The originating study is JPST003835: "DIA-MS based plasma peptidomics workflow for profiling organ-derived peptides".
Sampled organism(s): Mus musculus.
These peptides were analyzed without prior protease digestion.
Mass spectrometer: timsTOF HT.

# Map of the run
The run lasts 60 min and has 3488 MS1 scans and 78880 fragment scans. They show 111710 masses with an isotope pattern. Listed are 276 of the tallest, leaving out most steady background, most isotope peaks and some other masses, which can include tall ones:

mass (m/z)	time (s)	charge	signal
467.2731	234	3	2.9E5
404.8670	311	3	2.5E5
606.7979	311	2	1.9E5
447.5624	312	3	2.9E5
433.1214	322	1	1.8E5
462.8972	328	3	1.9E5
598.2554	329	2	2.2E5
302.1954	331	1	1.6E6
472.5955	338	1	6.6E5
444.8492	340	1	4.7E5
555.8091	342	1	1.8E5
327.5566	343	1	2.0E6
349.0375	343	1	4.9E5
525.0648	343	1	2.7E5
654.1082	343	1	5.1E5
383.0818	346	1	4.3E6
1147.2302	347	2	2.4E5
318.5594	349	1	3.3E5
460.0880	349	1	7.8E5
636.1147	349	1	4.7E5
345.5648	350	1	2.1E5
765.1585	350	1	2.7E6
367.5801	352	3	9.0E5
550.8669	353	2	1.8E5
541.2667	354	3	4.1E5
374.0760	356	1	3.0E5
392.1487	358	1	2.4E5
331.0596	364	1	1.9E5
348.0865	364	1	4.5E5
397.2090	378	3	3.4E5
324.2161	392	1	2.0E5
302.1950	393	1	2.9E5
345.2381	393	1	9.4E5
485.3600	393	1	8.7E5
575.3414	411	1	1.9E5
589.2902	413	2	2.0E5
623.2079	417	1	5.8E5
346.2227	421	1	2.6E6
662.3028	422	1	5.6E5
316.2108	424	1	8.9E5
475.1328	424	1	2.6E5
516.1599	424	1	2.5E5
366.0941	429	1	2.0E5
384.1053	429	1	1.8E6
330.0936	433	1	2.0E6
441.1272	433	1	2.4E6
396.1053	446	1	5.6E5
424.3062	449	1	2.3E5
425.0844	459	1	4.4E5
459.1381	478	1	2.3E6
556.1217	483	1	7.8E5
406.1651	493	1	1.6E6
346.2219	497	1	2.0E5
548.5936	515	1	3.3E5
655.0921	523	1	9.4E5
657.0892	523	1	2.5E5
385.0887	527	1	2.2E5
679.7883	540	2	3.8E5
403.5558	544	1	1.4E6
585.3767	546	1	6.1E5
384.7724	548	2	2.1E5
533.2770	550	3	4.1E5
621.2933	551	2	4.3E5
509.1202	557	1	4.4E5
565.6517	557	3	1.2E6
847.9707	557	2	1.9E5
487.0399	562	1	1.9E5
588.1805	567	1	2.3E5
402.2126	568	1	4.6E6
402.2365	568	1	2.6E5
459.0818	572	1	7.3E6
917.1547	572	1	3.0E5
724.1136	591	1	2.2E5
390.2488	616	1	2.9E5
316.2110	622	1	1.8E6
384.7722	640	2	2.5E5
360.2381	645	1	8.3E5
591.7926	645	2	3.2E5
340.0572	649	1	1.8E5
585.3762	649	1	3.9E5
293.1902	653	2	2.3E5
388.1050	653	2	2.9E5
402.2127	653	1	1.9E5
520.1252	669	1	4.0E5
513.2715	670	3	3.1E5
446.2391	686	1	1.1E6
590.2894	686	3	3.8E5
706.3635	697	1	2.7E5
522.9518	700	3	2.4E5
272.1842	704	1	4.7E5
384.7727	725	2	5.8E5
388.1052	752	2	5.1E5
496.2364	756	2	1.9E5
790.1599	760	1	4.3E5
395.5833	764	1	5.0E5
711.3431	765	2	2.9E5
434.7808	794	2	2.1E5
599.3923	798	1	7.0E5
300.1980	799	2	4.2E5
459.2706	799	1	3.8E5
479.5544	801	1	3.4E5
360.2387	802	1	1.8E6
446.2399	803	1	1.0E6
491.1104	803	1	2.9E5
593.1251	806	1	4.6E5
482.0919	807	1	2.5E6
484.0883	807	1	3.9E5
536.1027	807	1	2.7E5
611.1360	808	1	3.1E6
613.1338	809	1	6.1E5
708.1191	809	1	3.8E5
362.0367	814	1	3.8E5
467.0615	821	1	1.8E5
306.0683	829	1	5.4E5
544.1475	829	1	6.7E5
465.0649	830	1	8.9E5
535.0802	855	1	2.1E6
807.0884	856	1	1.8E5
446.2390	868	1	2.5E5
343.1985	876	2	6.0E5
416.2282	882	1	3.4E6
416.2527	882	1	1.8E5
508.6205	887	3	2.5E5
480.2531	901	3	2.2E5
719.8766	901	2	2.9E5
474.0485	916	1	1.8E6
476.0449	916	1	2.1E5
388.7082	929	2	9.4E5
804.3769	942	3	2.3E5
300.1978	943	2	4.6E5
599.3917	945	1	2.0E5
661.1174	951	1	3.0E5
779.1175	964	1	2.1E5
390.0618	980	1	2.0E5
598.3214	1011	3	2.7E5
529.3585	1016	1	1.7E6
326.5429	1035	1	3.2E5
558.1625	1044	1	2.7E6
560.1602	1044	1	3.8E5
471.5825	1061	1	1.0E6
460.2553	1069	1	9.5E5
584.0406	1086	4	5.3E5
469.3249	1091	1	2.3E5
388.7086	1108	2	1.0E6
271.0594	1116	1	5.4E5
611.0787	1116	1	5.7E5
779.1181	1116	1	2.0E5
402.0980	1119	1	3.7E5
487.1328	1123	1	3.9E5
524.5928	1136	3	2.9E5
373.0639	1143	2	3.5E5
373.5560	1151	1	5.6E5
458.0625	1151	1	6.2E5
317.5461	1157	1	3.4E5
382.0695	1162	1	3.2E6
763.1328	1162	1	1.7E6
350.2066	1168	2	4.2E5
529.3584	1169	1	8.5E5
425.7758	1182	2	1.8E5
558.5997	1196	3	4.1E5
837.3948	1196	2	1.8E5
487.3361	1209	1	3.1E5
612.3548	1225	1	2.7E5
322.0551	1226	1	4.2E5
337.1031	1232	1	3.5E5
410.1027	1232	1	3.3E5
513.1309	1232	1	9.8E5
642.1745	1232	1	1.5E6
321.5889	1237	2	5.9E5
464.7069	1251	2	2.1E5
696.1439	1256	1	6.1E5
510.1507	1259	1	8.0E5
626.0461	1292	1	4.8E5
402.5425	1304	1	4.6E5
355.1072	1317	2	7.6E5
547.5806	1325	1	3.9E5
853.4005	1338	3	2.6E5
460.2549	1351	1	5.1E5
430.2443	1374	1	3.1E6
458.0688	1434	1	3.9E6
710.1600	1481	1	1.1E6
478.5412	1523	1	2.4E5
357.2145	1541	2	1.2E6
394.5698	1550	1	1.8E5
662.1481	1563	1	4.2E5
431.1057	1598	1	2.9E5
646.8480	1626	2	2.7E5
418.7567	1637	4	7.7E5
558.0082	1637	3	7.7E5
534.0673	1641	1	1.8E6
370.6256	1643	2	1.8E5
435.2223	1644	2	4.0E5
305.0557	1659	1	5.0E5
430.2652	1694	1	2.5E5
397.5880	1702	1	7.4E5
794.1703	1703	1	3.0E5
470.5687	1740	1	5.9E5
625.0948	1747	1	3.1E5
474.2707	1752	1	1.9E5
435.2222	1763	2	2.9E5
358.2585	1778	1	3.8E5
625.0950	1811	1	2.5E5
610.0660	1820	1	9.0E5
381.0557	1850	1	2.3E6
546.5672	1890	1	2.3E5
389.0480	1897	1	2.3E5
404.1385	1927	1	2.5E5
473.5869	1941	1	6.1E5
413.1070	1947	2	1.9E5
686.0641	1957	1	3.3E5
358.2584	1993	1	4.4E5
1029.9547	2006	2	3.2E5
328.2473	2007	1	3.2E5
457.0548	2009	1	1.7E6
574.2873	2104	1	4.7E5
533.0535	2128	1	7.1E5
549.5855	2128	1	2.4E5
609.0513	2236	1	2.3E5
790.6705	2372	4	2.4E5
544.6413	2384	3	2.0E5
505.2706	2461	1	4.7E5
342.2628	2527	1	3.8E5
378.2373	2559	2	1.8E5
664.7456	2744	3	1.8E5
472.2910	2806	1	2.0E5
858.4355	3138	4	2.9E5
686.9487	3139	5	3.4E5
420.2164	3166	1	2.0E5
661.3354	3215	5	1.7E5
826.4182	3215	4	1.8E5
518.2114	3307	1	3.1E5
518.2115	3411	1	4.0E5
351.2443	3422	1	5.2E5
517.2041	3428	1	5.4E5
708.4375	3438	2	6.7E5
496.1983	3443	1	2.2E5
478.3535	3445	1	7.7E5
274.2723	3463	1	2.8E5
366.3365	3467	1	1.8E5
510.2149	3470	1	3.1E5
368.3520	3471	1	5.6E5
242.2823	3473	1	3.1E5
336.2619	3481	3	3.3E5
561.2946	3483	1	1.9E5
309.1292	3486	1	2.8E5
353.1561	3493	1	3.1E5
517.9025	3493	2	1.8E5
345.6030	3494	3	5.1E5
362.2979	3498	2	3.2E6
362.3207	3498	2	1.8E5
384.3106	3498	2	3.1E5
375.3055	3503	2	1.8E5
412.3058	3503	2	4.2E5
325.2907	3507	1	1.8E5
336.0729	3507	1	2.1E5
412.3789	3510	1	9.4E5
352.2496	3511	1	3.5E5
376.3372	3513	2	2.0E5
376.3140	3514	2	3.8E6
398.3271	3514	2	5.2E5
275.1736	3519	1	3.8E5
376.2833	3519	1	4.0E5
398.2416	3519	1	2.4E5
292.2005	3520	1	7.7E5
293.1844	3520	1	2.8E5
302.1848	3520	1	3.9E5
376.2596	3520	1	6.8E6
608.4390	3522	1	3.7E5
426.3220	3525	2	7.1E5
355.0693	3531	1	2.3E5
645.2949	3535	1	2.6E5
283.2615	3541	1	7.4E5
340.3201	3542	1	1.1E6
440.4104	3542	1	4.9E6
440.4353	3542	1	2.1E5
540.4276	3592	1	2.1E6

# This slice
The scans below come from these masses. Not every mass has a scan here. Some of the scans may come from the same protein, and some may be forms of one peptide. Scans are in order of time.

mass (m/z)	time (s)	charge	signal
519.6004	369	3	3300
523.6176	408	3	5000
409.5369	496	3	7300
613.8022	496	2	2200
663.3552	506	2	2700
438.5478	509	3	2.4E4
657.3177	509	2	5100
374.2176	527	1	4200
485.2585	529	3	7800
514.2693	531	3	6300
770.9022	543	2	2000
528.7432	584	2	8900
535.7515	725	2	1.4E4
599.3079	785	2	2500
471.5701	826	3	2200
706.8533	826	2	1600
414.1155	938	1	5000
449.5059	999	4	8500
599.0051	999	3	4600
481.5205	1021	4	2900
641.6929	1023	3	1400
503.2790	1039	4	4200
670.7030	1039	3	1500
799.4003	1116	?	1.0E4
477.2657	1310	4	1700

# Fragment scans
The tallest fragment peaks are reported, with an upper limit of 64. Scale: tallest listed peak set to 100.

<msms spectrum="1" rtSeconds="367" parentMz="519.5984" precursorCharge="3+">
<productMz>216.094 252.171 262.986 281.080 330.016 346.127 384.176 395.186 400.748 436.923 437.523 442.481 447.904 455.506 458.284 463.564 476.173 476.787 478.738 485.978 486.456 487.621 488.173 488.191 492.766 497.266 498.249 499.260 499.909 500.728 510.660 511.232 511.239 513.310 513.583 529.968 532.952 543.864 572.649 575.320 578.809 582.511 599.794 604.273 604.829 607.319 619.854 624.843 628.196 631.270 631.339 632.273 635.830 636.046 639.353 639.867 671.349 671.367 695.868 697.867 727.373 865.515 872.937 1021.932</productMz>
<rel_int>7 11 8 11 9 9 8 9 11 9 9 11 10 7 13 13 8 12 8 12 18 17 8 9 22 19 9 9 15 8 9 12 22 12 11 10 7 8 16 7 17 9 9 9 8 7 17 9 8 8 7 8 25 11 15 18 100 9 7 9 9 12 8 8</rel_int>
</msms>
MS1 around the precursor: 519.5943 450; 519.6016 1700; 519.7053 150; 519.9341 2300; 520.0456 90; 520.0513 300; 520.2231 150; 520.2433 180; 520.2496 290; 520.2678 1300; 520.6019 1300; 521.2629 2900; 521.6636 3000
Best match: SQAGGGM[Oxidation]SSFKTRVK, 0.99
Assigned peaks: 216.094: b2, 252.171: y4²⁺, 447.904: y13³⁺, 476.787: y8²⁺, 575.320: y11-CH4SO²⁺, 578.809: y10²⁺, 607.319: y11²⁺, 635.830: y12²⁺, 639.353: y13-CH4SO²⁺, 671.349: y13²⁺, 865.515: y7

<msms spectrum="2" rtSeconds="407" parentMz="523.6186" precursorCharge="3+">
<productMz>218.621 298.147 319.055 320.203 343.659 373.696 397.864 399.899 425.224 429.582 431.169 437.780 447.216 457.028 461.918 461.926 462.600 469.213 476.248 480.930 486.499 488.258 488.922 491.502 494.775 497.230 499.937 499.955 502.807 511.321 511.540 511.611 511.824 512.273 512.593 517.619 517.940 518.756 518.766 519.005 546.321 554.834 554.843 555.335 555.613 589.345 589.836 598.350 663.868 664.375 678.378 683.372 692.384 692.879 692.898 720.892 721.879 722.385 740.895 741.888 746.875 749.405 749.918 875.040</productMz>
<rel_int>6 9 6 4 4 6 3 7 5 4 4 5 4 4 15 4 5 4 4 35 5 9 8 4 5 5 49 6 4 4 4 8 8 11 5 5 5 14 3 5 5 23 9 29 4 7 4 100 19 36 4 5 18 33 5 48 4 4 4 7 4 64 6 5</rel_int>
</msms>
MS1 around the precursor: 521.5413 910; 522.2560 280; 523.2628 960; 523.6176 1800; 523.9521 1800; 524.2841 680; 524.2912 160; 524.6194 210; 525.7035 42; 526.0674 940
Best match: AGGGMSSFKTRVKSR, 0.99
Assigned peaks: 437.780: y7²⁺, 461.926: y12³⁺, 480.930: y13³⁺, 499.937: y14³⁺, 502.807: y8-NH3²⁺, 511.321: y8²⁺, 517.619: precursor-H2O³⁺, 517.940: precursor-NH3³⁺, 546.321: y9-NH3²⁺, 554.834: y9²⁺, 555.335: y9²⁺ iso1, 589.345: y10-H2O²⁺, 589.836: y10-NH3²⁺, 598.350: y10²⁺, 663.868: y11²⁺, 683.372: y12-H2O²⁺, 692.384: y12²⁺, 720.892: y13²⁺, 740.895: y14-NH3²⁺, 749.405: y14²⁺

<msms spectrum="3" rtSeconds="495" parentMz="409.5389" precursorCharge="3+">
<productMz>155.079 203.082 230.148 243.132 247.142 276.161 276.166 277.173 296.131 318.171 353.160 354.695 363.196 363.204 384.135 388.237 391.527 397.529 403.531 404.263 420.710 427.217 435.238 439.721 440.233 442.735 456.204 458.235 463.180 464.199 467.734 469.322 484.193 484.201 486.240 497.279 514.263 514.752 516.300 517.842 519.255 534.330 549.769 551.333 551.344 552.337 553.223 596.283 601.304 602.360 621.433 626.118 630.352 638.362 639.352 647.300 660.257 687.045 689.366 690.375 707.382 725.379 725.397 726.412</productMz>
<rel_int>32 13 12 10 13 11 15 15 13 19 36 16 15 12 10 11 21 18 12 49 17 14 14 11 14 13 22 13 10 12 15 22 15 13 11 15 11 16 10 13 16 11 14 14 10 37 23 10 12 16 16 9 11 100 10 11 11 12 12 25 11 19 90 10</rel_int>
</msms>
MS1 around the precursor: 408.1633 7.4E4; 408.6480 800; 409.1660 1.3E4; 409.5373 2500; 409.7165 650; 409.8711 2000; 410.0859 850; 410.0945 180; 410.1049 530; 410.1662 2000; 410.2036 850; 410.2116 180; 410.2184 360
Best match: QAGGGMSSFKTR, 0.99
Assigned peaks: 276.166: y2, 296.131: b4-H2O, 353.160: b5-H2O, 363.204: y6²⁺, 403.531: precursor-H2O³⁺, 404.263: y3, 484.201: b6-H2O, 514.263: y10²⁺, 549.769: y11²⁺, 551.333: y4, 638.362: y5, 707.382: y6-H2O, 725.397: y6

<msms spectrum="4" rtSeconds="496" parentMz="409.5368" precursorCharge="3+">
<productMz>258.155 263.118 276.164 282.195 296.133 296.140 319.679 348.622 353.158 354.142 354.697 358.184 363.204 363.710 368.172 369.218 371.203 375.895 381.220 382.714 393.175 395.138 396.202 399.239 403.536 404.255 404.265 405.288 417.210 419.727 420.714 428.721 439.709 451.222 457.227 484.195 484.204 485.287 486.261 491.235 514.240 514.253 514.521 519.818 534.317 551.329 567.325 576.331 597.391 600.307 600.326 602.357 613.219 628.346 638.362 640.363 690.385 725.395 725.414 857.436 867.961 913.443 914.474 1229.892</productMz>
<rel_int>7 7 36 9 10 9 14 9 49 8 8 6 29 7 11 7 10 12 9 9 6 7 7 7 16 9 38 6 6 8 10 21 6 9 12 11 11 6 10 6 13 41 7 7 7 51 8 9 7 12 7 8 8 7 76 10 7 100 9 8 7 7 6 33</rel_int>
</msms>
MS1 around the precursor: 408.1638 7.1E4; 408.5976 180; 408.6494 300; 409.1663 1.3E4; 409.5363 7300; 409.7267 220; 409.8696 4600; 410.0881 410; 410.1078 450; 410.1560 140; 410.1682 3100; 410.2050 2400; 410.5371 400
Same precursor as scan 3 and at about the same time. The peaks in common include that scan's y2, y3, y4, y5, y6, y6²⁺ and y10²⁺.
Best match: QAGGGMSSFKTR, 0.99
Assigned peaks: 258.155: y2-H2O, 276.164: y2, 296.133: b4-H2O, 319.679: y5²⁺, 353.158: b5-H2O, 354.142: b5-NH3, 363.204: y6²⁺, 403.536: precursor-H2O³⁺, 404.265: y3, 428.721: y7²⁺, 457.227: y8²⁺, 484.195: b6-H2O, 514.253: y10²⁺, 551.329: y4, 638.362: y5, 725.395: y6, 913.443: y8

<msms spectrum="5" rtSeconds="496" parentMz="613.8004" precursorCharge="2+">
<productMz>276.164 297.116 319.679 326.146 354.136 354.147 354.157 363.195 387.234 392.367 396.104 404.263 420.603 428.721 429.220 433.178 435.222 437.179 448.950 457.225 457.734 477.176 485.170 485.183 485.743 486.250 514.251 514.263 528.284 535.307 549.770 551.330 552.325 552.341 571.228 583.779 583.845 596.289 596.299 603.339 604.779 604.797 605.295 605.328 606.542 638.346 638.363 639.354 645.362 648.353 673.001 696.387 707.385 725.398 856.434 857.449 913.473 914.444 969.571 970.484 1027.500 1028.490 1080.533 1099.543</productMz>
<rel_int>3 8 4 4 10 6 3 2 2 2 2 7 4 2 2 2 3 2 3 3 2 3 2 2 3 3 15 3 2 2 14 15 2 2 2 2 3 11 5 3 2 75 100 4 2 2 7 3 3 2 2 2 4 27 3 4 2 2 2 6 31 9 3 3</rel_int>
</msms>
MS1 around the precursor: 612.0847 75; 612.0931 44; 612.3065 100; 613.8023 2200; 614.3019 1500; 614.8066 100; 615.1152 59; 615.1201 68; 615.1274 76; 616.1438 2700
The same neutral mass as scan 4, at another charge and at about the same time. The peaks in common include scan 4's y3, y4, y5, y6, y6²⁺, y7²⁺, y8²⁺ and y10²⁺.
Best match: QAGGGMSSFKTR, 0.99
Assigned peaks: 276.164: y2, 297.116: b4-NH3, 354.136: b5-NH3, 363.195: y6²⁺, 387.234: y3-NH3, 404.263: y3, 428.721: y7²⁺, 457.225: y8²⁺, 485.183: b6-NH3, 485.743: y9²⁺, 514.251: y10²⁺, 549.770: y11²⁺, 551.330: y4, 571.228: b7-H2O, 604.797: precursor-H2O²⁺, 605.295: precursor-NH3²⁺, 638.363: y5, 707.385: y6-H2O, 725.398: y6, 856.434: y7, 913.473: y8, 970.484: y9, 1027.500: y10, 1080.533: y11-H2O

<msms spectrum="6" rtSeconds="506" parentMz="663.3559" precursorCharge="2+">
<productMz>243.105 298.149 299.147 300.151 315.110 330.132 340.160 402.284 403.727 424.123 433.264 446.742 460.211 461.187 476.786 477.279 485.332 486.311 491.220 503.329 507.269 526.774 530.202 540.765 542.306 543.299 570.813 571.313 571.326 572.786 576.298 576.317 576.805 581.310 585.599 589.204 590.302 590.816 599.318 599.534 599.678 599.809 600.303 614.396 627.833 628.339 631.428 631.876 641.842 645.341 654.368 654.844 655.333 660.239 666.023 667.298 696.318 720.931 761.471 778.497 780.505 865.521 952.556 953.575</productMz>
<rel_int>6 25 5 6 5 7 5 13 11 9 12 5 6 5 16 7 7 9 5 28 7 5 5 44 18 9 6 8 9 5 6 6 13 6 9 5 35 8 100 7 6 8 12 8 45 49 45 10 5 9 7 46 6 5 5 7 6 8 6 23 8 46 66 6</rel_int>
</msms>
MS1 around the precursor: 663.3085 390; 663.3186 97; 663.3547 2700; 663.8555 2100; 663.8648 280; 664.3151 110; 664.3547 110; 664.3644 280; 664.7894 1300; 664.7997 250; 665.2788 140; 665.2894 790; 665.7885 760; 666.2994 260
Against scan 2, the neutral mass is about 243.14 Da lighter. Moved by the same mass, divided by the ion's charge: scan 2's y9²⁺ to 433.264 (y7²⁺ here), y10²⁺ to 476.786 (y8²⁺ here), y11²⁺ to 542.306 (y9²⁺ here), y12²⁺ to 570.813 (y10²⁺ here), y13²⁺ to 599.318 (y11²⁺ here).
Best match: AGGGMSSFKTRVK, 0.99
Assigned peaks: 243.105: b4, 402.284: y3, 433.264: y7²⁺, 461.187: b6, 476.786: y8²⁺, 486.311: y4-NH3, 503.329: y4, 530.202: b7-H2O, 540.765: b11²⁺, 542.306: y9²⁺, 570.813: y10²⁺, 571.313: y10²⁺ iso1, 590.302: b12²⁺, 590.816: y11-NH3²⁺, 599.318: y11²⁺, 614.396: y5-NH3, 627.833: y12²⁺, 628.339: y12²⁺ iso1, 631.428: y5, 654.844: precursor-NH3²⁺, 761.471: y6-NH3, 778.497: y6, 865.521: y7, 952.556: y8

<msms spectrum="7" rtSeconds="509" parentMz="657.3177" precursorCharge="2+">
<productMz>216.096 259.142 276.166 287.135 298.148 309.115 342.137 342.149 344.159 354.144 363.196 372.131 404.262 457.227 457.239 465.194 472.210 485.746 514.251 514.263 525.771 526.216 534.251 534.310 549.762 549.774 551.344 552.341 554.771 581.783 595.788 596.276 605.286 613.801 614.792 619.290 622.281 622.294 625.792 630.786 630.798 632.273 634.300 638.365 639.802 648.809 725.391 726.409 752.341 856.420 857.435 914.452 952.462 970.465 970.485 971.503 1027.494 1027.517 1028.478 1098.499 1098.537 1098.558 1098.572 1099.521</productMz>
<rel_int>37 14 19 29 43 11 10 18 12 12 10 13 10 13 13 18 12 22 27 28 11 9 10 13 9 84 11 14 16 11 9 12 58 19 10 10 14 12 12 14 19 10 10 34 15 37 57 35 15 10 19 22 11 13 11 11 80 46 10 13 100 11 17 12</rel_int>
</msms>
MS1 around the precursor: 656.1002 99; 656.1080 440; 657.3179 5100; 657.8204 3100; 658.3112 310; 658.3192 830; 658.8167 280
Against scan 3, this peptide measures about 87.03 Da heavier. Shared peaks include that scan's y2, y3, y5, y6, y6²⁺, y10²⁺ and y11²⁺.
Best match: SQAGGGMSSFKTR, 0.99
Assigned peaks: 216.096: b2, 259.142: a3, 276.166: y2, 287.135: b3, 344.159: b4, 363.196: y6²⁺, 404.262: y3, 457.227: y8²⁺, 485.746: y9²⁺, 514.251: y10²⁺, 534.310: y4-NH3, 549.774: y11²⁺, 605.286: y12-NH3²⁺, 613.801: y12²⁺, 638.365: y5, 648.809: precursor-NH3²⁺, 725.391: y6, 856.420: y7, 952.462: y9-H2O, 970.485: y9, 1027.494: y10, 1098.537: y11

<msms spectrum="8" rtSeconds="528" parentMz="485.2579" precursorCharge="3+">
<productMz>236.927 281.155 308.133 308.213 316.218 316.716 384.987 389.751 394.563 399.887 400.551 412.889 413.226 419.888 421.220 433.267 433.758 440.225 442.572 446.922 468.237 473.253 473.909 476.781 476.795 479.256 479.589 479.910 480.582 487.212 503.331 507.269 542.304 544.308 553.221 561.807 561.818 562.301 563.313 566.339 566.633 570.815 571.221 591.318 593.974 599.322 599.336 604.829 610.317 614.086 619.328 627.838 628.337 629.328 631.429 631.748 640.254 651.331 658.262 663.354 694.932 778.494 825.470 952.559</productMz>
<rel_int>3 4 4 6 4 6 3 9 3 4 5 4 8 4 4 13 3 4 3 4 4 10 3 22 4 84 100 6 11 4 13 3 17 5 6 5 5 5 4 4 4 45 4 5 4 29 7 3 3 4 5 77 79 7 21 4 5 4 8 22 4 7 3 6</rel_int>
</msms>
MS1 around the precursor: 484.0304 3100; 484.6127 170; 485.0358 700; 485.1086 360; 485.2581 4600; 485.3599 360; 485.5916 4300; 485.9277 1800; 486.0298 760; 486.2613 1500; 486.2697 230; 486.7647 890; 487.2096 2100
Against scan 6, this peptide measures about 128.05 Da heavier. Recurring here: that scan's y6, y7²⁺, y8, y8²⁺, y9²⁺, y10²⁺, y11²⁺ and y12²⁺.
Best match: QAGGGMSSFKTRVK, 0.99
Assigned peaks: 316.218: y5²⁺, 389.751: y6²⁺, 399.887: y11³⁺, 433.267: y7²⁺, 442.572: y13³⁺, 476.781: y8²⁺, 479.256: precursor-H2O³⁺, 479.589: precursor-H2O³⁺ iso1, 503.331: y4, 542.304: y9²⁺, 561.807: y10-H2O²⁺, 562.301: y10-NH3²⁺, 570.815: y10²⁺, 599.322: y11²⁺, 619.328: y12-NH3²⁺, 627.838: y12²⁺, 628.337: y12²⁺ iso1, 631.429: y5, 658.262: b8-H2O, 663.354: y13²⁺, 778.494: y6, 952.559: y8

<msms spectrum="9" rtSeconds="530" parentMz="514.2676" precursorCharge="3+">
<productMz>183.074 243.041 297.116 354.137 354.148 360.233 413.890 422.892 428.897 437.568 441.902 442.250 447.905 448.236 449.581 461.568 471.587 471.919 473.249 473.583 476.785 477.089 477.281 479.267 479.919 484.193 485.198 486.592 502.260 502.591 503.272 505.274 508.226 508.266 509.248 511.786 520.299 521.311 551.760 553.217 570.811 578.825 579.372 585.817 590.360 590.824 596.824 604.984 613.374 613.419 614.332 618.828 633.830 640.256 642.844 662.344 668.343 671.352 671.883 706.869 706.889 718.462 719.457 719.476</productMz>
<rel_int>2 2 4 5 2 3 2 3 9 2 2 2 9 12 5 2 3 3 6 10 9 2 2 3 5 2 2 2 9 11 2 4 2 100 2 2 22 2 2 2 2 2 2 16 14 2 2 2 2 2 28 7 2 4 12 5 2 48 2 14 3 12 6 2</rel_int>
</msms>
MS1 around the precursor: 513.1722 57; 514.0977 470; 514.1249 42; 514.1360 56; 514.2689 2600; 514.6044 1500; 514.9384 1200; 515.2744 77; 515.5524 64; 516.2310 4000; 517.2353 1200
Relative to scan 8, this peptide measures about 87.03 Da heavier. Moved by the same mass, divided by the ion's charge: scan 8's y4 to 590.360 (y5 here), y5 to 718.462 (y6 here), y7²⁺ to 476.785 (y8²⁺ here), y8²⁺ to 520.299 (y9²⁺ here), y9²⁺ to 585.817 (y10²⁺ here).
Best match: QAGGGMSSFKTRVKS, 0.99
Assigned peaks: 183.074: b2-NH3, 297.116: b4-NH3, 354.137: b5-NH3, 428.897: y12³⁺, 447.905: y13³⁺, 448.236: y13³⁺ iso1, 476.785: y8²⁺, 484.193: b6-H2O, 508.266: precursor-H2O³⁺, 511.786: y9-NH3²⁺, 520.299: y9²⁺, 585.817: y10²⁺, 590.360: y5, 614.332: y11²⁺, 633.830: y12-H2O²⁺, 642.844: y12²⁺, 662.344: y13-H2O²⁺, 671.352: y13²⁺, 706.869: y14²⁺, 718.462: y6

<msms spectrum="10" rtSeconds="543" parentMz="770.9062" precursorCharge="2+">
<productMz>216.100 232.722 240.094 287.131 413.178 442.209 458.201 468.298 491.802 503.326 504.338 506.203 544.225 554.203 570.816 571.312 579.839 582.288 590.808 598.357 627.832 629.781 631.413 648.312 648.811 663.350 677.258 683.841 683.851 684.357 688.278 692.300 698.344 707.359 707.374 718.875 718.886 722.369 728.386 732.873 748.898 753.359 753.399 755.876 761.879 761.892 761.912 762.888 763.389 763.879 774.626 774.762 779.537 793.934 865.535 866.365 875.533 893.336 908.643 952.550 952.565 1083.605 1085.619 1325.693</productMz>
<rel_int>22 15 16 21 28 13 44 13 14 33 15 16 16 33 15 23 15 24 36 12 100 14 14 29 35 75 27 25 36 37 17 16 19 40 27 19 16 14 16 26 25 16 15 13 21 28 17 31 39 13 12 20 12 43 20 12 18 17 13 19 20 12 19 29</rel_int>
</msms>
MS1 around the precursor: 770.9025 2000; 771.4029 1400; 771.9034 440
Relative to scan 1, this peptide measures about 15.98 Da lighter. Recurring here: that scan's b2 and y7. Moved by the same mass, divided by the ion's charge: that scan's y10²⁺ to 570.816, y12²⁺ to 627.832, y13²⁺ to 663.350.
Best match: SQAGGGMSSFKTRVK, 0.90
Assigned peaks: 216.100: b2, 287.131: b3, 458.201: b6, 503.326: y4, 570.816: y10²⁺, 590.808: y11-NH3²⁺, 627.832: y12²⁺, 631.413: y5, 648.312: b13²⁺, 648.811: b13²⁺ iso1, 663.350: y13²⁺, 718.875: y14-NH3²⁺, 761.892: precursor-H2O²⁺, 865.535: y7, 893.336: b10-NH3, 952.565: y8, 1083.605: y9, 1325.693: y13

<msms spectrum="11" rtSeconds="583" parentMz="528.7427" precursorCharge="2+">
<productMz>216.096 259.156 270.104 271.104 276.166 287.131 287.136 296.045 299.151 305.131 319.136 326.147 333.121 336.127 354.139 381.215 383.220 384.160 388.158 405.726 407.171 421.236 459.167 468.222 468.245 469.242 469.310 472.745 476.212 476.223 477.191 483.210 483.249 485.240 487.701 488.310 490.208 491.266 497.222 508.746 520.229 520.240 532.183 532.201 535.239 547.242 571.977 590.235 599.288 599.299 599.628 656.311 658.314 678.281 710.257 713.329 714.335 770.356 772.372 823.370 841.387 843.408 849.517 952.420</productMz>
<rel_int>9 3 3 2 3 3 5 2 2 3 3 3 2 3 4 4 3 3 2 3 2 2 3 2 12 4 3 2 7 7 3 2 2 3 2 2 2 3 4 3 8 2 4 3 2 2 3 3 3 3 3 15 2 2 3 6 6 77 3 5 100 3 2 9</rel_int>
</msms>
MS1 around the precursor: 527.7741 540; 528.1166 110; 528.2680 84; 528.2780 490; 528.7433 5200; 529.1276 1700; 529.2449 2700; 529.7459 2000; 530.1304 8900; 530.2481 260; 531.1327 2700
Relative to scan 7, the neutral mass is about 257.15 Da lighter. Recurring here: that scan's b2 and b3. Moved by the same mass: that scan's y5 to 381.215 (y3 here), y6 to 468.245 (y4 here), y9 to 713.329 (y7 here), y10 to 770.356 (y8 here), y11 to 841.387 (y9 here).
Best match: SQAGGGMSSFK, 0.99
Assigned peaks: 216.096: b2, 270.104: b3-NH3, 287.136: b3, 326.147: b4-H2O, 333.121: internal GGMS, 381.215: y3, 468.245: y4, 476.223: y10-H2O²⁺, 520.229: precursor-NH3²⁺, 599.288: y5, 656.311: y6, 713.329: y7, 770.356: y8, 823.370: y9-H2O, 841.387: y9, 952.420: y10-NH3

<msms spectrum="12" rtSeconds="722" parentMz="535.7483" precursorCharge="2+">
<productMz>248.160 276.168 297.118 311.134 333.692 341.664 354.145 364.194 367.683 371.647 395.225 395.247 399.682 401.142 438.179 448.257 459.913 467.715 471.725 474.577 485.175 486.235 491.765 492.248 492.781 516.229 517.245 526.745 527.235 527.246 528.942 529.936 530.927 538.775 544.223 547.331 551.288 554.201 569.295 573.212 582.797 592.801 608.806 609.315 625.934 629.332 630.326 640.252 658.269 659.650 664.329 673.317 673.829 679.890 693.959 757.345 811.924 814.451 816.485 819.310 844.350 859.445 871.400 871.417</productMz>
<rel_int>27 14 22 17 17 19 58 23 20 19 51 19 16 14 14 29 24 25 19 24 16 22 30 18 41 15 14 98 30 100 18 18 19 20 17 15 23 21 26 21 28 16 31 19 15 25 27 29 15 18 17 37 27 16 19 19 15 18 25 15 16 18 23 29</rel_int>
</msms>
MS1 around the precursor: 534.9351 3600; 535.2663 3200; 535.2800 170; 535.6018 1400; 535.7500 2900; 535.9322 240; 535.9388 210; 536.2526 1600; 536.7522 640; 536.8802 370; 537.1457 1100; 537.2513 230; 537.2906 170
Against scan 5, this peptide measures about 156.10 Da lighter. Shifted by that mass, divided by the ion's charge: scan 5's y3 to 248.160 (y2 here), y4 to 395.225 (y3 here), y6 to 569.295 (y5 here), y10 to 871.400 (y9 here), y11²⁺ to 471.725 (y10²⁺ here).
Best match: QAGGGMSSFKT, 0.98
Assigned peaks: 248.160: y2, 297.118: b4-NH3, 341.664: y6-H2O²⁺, 354.145: b5-NH3, 395.225: y3, 467.715: b10-NH3²⁺, 471.725: y10²⁺, 485.175: b6-NH3, 526.745: precursor-H2O²⁺, 527.235: precursor-NH3²⁺, 527.246: precursor-H2O²⁺ iso1, 551.288: y5-H2O, 569.295: y5, 658.269: b8-H2O, 757.345: y7, 871.400: y9

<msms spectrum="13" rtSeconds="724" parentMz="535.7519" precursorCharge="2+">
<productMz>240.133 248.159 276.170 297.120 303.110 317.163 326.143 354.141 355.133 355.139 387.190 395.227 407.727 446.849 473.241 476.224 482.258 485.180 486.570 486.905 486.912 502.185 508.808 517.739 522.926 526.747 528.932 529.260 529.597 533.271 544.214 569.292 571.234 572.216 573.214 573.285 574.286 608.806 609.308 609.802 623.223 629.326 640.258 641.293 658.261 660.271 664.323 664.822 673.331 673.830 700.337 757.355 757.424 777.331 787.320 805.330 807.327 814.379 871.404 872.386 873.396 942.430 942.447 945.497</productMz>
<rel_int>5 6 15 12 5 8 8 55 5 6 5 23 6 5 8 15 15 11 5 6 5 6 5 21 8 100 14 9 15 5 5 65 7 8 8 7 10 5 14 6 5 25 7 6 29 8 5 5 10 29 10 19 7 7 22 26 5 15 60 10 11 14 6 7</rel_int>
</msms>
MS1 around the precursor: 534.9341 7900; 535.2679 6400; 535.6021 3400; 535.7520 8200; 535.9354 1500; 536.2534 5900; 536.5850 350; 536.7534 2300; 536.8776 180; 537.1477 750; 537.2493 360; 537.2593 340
Same precursor as scan 12 and at about the same time. The peaks in common include that scan's y2, y3, y5, y7 and y9.
Best match: QAGGGMSSFKT, 0.99
Assigned peaks: 248.159: y2, 276.170: internal FK, 297.120: b4-NH3, 303.110: internal GGGM, 354.141: b5-NH3, 395.227: y3, 476.224: b10²⁺, 482.258: y4, 485.180: b6-NH3, 526.747: precursor-H2O²⁺, 569.292: y5, 571.234: b7-H2O, 572.216: b7-NH3, 658.261: b8-H2O, 700.337: y6, 757.355: y7, 805.330: b9-H2O, 814.379: y8, 871.404: y9, 942.430: y10

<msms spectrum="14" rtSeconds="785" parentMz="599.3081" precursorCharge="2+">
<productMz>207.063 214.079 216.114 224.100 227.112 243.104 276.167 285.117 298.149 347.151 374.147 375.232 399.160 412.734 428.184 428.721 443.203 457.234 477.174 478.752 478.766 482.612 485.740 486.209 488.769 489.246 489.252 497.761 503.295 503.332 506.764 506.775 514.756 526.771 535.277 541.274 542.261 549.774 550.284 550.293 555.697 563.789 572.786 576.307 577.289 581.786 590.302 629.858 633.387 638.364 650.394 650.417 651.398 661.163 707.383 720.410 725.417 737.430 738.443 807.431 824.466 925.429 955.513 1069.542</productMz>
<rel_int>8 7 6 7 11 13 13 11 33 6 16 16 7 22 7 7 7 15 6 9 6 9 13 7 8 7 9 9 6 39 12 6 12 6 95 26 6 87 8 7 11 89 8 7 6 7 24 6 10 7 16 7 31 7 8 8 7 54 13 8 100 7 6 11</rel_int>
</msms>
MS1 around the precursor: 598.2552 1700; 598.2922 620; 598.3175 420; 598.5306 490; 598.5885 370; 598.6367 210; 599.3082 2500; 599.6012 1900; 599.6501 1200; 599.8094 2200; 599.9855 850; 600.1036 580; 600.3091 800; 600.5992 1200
Compared with scan 6, this peptide measures about 128.10 Da lighter. Recurring here: scan 6's b4. Shifted by that mass: that scan's y4 to 375.232 (y3 here), y5 to 503.332 (y4 here), y6 to 650.394 (y5 here), y7 to 737.430 (y6 here), y8 to 824.466 (y7 here).
Best match: AGGGMSSFKTRV, 0.99
Assigned peaks: 243.104: b4, 374.147: b5, 375.232: y3, 412.734: y7²⁺, 497.761: y9-H2O²⁺, 503.332: y4, 506.764: y9²⁺, 526.771: y10-NH3²⁺, 535.277: y10²⁺, 563.789: y11²⁺, 590.302: precursor-H2O²⁺, 650.394: y5, 720.410: y6-NH3, 737.430: y6, 807.431: y7-NH3, 824.466: y7, 955.513: y8, 1069.542: y10

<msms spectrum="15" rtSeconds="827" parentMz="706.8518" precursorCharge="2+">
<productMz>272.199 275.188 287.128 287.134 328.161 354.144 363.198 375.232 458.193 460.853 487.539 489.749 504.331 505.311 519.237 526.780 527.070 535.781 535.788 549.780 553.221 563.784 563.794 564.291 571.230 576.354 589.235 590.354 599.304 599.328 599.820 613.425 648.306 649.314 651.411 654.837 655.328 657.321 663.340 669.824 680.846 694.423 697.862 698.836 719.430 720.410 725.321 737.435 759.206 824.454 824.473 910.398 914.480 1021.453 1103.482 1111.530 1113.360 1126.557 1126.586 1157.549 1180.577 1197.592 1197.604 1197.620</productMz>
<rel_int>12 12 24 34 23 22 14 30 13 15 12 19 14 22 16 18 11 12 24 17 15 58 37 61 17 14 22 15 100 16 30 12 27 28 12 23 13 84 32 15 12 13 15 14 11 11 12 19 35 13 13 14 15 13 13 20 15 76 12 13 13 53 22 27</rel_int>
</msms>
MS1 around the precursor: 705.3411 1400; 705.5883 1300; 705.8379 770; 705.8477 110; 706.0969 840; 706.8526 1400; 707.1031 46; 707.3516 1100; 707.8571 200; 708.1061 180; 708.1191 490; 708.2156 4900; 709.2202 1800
Against scan 7, this peptide measures about 99.07 Da heavier. Shared peaks include that scan's b3. Moved by the same mass, divided by the ion's charge: that scan's y2 to 375.232 (y3 here), y5 to 737.435 (y6 here), y6 to 824.454 (y7 here), y10 to 1126.557 (y11 here), y10²⁺ to 563.784 (y11²⁺ here).
Best match: SQAGGGMSSFKTRV, 0.99
Assigned peaks: 287.134: b3, 363.198: internal SFK, 375.232: y3, 458.193: b6, 563.784: y11²⁺, 571.230: b7-H2O, 589.235: b7, 599.304: y12²⁺, 648.306: b13²⁺, 663.340: y13²⁺, 719.430: y6-H2O, 720.410: y6-NH3, 737.435: y6, 824.454: y7, 1021.453: b11-NH3, 1126.557: y11, 1180.577: y12-NH3, 1197.604: y12

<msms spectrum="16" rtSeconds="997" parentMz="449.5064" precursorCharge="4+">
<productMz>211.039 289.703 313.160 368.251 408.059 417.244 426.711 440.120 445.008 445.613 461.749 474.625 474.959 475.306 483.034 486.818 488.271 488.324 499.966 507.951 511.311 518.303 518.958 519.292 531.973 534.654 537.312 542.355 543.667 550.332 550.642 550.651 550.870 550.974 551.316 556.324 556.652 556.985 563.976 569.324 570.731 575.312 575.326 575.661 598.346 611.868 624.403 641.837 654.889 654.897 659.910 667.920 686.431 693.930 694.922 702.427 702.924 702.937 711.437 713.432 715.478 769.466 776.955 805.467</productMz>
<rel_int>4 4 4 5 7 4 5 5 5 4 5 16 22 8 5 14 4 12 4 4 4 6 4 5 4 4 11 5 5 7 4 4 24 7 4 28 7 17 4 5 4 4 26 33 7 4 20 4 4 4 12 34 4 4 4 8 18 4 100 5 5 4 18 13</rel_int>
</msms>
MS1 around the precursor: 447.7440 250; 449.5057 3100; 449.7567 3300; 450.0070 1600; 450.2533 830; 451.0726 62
Relative to scan 2, the neutral mass is about 226.16 Da heavier. Moved by the same mass, divided by the ion's charge: scan 2's y7²⁺ to 550.870 (y9²⁺ here), y8²⁺ to 624.403 (y10²⁺ here), y9²⁺ to 667.920 (y11²⁺ here), y10²⁺ to 711.437 (y12²⁺ here), y11²⁺ to 776.955 (y13²⁺ here).
Best match: AGGGMSSFKTRVKSRIL, 0.99
Assigned peaks: 445.008: precursor-H2O⁴⁺, 445.613: y11³⁺, 474.625: y12³⁺, 474.959: y12³⁺ iso1, 486.818: y8²⁺, 488.324: y4, 518.303: y13³⁺, 537.312: y14³⁺, 542.355: y9-NH3²⁺, 550.870: y9²⁺, 556.324: y15³⁺, 575.326: y16³⁺, 575.661: y16³⁺ iso1, 624.403: y10²⁺, 667.920: y11²⁺, 702.427: y12-H2O²⁺, 702.924: y12-NH3²⁺, 711.437: y12²⁺, 715.478: y6, 776.955: y13²⁺, 805.467: y14²⁺

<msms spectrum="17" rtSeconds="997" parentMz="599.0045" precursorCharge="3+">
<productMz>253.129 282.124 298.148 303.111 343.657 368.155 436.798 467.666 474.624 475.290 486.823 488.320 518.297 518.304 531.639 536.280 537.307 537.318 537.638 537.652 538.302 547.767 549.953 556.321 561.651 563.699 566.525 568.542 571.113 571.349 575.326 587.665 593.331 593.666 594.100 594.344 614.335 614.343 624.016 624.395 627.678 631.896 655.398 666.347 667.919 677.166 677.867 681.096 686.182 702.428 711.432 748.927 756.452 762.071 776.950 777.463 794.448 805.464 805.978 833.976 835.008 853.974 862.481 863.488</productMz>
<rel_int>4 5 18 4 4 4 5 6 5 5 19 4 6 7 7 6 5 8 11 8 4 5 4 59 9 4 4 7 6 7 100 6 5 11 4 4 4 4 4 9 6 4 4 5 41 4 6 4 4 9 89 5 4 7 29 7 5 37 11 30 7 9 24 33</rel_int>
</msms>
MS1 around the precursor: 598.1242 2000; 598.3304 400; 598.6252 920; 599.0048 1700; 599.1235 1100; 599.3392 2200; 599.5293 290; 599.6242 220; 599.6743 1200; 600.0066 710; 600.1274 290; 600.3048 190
The same neutral mass as scan 16, at another charge and at about the same time. Shared peaks include scan 16's y8²⁺, y10²⁺, y11²⁺, y12²⁺, y13²⁺, y14²⁺, y15³⁺ and y16³⁺.
Best match: AGGGMSSFKTRVKSRIL, 0.99
Assigned peaks: 303.111: internal GGGM, 486.823: y8²⁺, 488.320: y4, 556.321: y15³⁺, 575.326: y16³⁺, 593.331: precursor-NH3³⁺, 624.395: y10²⁺, 667.919: y11²⁺, 702.428: y12-H2O²⁺, 711.432: y12²⁺, 776.950: y13²⁺, 805.464: y14²⁺, 833.976: y15²⁺, 853.974: y16-NH3²⁺, 862.481: y16²⁺

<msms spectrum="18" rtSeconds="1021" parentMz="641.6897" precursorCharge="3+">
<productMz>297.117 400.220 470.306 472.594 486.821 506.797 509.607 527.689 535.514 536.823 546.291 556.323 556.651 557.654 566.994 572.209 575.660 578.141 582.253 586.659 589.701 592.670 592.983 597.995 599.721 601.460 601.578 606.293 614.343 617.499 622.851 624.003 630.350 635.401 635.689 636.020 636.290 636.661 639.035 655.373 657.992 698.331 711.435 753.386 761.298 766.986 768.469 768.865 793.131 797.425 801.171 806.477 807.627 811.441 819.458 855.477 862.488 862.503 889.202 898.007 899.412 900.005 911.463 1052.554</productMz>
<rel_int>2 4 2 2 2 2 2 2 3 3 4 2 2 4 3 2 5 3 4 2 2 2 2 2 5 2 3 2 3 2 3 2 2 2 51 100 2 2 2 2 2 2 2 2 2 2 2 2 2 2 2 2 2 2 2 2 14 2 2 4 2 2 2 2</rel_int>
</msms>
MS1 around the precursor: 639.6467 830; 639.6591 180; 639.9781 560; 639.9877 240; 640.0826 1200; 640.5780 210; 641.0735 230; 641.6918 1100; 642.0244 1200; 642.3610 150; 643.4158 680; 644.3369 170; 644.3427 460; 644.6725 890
Compared with scan 16, the neutral mass is about 128.05 Da heavier. The peaks in common include scan 16's y8²⁺, y12²⁺ and y15³⁺.
Best match: QAGGGMSSFKTRVKSRIL, 0.60 or none of these, 0.40
Assigned peaks: 297.117: b4-NH3, 470.306: y4-H2O, 486.821: y8²⁺, 556.323: y15³⁺, 572.209: b7-NH3, 635.689: precursor-H2O³⁺, 636.020: precursor-NH3³⁺, 711.435: y12²⁺, 753.386: b15-NH3²⁺, 862.488: y16²⁺, 898.007: y17²⁺

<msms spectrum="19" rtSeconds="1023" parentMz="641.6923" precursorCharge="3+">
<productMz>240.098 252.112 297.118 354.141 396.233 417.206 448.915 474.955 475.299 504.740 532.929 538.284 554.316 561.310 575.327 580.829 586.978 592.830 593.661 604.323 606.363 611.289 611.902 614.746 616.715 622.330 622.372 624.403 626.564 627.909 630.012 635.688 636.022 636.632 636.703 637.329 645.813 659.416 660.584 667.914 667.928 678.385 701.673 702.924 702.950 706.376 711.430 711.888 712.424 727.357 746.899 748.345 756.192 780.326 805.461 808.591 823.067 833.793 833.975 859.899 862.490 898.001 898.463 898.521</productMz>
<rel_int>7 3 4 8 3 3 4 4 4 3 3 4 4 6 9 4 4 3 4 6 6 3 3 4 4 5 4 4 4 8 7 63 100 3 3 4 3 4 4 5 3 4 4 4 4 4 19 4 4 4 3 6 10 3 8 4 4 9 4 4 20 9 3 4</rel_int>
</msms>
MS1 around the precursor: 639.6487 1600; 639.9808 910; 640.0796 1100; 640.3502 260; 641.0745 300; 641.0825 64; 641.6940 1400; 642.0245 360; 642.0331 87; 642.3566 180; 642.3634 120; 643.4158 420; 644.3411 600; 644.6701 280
Against scan 16, this peptide measures about 128.06 Da heavier. Recurring here: scan 16's y10²⁺, y11²⁺, y12²⁺, y14²⁺ and y16³⁺.
Best match: QAGGGMSSFKTRVKSRIL, 0.90
Assigned peaks: 240.098: b3-NH3, 297.118: b4-NH3, 354.141: b5-NH3, 575.327: y16³⁺, 624.403: y10²⁺, 635.688: precursor-H2O³⁺, 636.022: precursor-H2O³⁺ iso1, 645.813: b13-NH3²⁺, 667.914: y11²⁺, 702.924: y12-NH3²⁺, 711.430: y12²⁺, 805.461: y14²⁺, 833.975: y15²⁺, 862.490: y16²⁺, 898.001: y17²⁺

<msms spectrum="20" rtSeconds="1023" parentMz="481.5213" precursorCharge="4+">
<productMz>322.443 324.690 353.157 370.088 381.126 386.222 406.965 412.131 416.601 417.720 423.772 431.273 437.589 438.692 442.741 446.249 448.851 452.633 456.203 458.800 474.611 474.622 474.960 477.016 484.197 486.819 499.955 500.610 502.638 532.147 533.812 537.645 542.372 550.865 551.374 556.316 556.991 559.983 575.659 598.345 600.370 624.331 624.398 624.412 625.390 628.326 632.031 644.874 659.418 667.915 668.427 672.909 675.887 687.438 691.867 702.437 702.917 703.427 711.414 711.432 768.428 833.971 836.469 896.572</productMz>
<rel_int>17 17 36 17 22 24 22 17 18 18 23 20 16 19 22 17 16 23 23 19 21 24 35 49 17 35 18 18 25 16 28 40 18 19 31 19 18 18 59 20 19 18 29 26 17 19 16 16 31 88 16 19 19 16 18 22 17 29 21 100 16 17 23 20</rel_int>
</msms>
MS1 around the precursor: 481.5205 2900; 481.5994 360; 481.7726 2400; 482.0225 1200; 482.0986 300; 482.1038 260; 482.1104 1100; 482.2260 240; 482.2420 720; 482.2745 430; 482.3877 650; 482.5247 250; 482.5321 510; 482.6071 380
Same neutral mass as scan 19, in a different charge state and at about the same time. Recurring here: scan 19's y10²⁺, y11²⁺, y12²⁺ and y15²⁺.
Best match: QAGGGMSSFKTRVKSRIL, 0.90
Assigned peaks: 353.157: b5-H2O, 416.601: y10³⁺, 474.622: y12³⁺, 474.960: y12³⁺ iso1, 477.016: precursor-H2O⁴⁺, 484.197: b6-H2O, 486.819: y8²⁺, 550.865: y9²⁺, 556.316: y15³⁺, 624.398: y10²⁺, 667.915: y11²⁺, 702.917: y12-NH3²⁺, 711.432: y12²⁺, 833.971: y15²⁺

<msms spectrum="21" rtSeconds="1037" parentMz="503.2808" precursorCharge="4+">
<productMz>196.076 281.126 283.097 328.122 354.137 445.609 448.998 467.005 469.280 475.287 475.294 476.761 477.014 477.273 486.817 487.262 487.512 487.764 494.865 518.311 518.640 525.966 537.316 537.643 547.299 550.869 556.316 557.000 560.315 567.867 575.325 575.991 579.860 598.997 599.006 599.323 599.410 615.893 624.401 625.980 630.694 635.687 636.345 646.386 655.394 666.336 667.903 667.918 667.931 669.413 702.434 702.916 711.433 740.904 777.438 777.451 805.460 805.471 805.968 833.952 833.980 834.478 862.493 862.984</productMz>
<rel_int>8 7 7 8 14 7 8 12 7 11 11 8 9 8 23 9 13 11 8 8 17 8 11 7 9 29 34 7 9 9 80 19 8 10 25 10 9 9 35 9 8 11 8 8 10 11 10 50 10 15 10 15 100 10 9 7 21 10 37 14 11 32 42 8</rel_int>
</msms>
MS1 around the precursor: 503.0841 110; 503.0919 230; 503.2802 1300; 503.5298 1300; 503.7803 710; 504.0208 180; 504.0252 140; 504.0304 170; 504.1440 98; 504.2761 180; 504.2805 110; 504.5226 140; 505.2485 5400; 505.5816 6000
Compared with scan 20, the neutral mass is about 87.04 Da heavier. The peaks in common include scan 20's y8²⁺, y9²⁺, y10²⁺, y11²⁺, y12²⁺, y15²⁺ and y15³⁺. Shifted by that mass, divided by the ion's charge: that scan's y10³⁺ to 445.609 (y11³⁺ here).
Best match: SQAGGGMSSFKTRVKSRIL, 0.99
Assigned peaks: 445.609: y11³⁺, 486.817: y8²⁺, 518.311: y13³⁺, 537.316: y14³⁺, 550.869: y9²⁺, 556.316: y15³⁺, 575.325: y16³⁺, 599.006: y17³⁺, 615.893: y10-NH3²⁺, 624.401: y10²⁺, 667.918: y11²⁺, 702.434: y12-H2O²⁺, 702.916: y12-NH3²⁺, 711.433: y12²⁺, 805.460: y14²⁺, 805.968: y14²⁺ iso1, 833.980: y15²⁺, 862.493: y16²⁺

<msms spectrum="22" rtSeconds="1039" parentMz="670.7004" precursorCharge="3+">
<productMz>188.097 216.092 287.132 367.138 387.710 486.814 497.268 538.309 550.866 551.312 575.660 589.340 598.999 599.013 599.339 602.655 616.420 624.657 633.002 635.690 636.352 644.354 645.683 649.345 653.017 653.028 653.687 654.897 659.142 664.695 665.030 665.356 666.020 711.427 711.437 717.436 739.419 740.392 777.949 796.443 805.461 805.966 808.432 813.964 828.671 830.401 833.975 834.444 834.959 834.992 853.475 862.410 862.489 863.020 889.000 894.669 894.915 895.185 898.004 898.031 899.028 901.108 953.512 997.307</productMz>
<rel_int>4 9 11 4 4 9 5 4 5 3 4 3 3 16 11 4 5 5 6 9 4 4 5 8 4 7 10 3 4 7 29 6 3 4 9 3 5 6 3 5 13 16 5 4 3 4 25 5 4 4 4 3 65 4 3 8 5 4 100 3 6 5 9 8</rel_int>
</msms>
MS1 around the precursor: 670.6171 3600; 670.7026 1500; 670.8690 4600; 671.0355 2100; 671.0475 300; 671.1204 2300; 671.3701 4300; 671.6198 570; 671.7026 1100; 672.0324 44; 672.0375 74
Same neutral mass as scan 21, at another charge and at about the same time. Recurring here: that scan's y8²⁺, y9²⁺, y12²⁺, y14²⁺, y15²⁺ and y16²⁺.
Best match: SQAGGGMSSFKTRVKSRIL, 0.90
Assigned peaks: 287.132: b3, 486.814: y8²⁺, 550.866: y9²⁺, 616.420: y5, 664.695: precursor-H2O³⁺, 665.030: precursor-NH3³⁺, 711.437: y12²⁺, 796.443: y14-H2O²⁺, 805.461: y14²⁺, 805.966: y14²⁺ iso1, 833.975: y15²⁺, 853.475: y16-H2O²⁺, 862.489: y16²⁺, 889.000: y17-H2O²⁺, 898.004: y17²⁺, 953.512: y18-NH3²⁺

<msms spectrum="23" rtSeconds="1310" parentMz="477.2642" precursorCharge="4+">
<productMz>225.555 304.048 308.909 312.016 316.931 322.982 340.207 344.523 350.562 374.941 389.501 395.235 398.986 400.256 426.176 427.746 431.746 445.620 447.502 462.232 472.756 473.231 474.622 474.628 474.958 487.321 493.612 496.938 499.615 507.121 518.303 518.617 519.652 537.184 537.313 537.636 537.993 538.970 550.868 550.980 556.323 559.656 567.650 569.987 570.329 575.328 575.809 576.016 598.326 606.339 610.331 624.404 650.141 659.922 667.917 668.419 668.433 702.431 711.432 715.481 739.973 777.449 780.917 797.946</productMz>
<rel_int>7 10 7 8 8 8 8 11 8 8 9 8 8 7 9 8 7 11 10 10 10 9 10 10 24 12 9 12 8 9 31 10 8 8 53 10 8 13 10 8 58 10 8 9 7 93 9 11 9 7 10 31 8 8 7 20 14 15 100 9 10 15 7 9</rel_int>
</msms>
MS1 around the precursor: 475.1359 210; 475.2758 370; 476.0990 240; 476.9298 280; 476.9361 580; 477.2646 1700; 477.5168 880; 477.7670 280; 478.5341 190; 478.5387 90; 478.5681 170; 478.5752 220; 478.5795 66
Against scan 19, the neutral mass is about 17.03 Da lighter. Recurring here: that scan's y10²⁺, y11²⁺, y12²⁺ and y16³⁺.
Best match: [Gln->pyro-Glu]-QAGGGMSSFKTRVKSRIL, 0.99
Assigned peaks: 431.746: y16⁴⁺, 445.620: y11³⁺, 472.756: precursor-H2O⁴⁺, 474.622: y12³⁺, 518.303: y13³⁺, 537.313: y14³⁺, 550.868: y9²⁺, 556.323: y15³⁺, 575.328: y16³⁺, 624.404: y10²⁺, 667.917: y11²⁺, 702.431: y12-H2O²⁺, 711.432: y12²⁺, 715.481: y6

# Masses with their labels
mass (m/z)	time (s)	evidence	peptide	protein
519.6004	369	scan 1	SQAGGGM[Oxidation]SSFKTRVK	Svs5
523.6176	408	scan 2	AGGGMSSFKTRVKSR	Svs5
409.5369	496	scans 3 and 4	QAGGGMSSFKTR	Svs5
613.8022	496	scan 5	QAGGGMSSFKTR	Svs5
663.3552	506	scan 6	AGGGMSSFKTRVK	Svs5
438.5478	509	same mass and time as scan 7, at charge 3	SQAGGGMSSFKTR	Svs5
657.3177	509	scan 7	SQAGGGMSSFKTR	Svs5
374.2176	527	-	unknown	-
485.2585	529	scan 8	QAGGGMSSFKTRVK	Svs5
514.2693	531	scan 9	QAGGGMSSFKTRVKS	Svs5
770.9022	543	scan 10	SQAGGGMSSFKTRVK	Svs5
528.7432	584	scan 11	SQAGGGMSSFK	Svs5
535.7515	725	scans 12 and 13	QAGGGMSSFKT	Svs5
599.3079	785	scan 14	AGGGMSSFKTRV	Svs5
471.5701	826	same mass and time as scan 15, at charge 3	SQAGGGMSSFKTRV	Svs5
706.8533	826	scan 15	SQAGGGMSSFKTRV	Svs5
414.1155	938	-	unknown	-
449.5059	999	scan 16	AGGGMSSFKTRVKSRIL	Svs5
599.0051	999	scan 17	AGGGMSSFKTRVKSRIL	Svs5
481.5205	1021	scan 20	QAGGGMSSFKTRVKSRIL	Svs5
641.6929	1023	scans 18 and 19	QAGGGMSSFKTRVKSRIL	Svs5
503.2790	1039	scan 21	SQAGGGMSSFKTRVKSRIL	Svs5
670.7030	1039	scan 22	SQAGGGMSSFKTRVKSRIL	Svs5
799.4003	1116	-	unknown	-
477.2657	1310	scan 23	[Gln->pyro-Glu]-QAGGGMSSFKTRVKSRIL	Svs5

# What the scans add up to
- Scans 1, 2, 3, 4, 5, 6, 7, 8, 9, 10, 11, 12, 13, 14, 15, 16, 17, 19, 20, 21, 22 and 23: 14 peptides of Seminal vesicle secretory protein 5 (Svs5, P30933). These scans cover residues 103-121 of its 122 residues. Scan 18 may belong here too.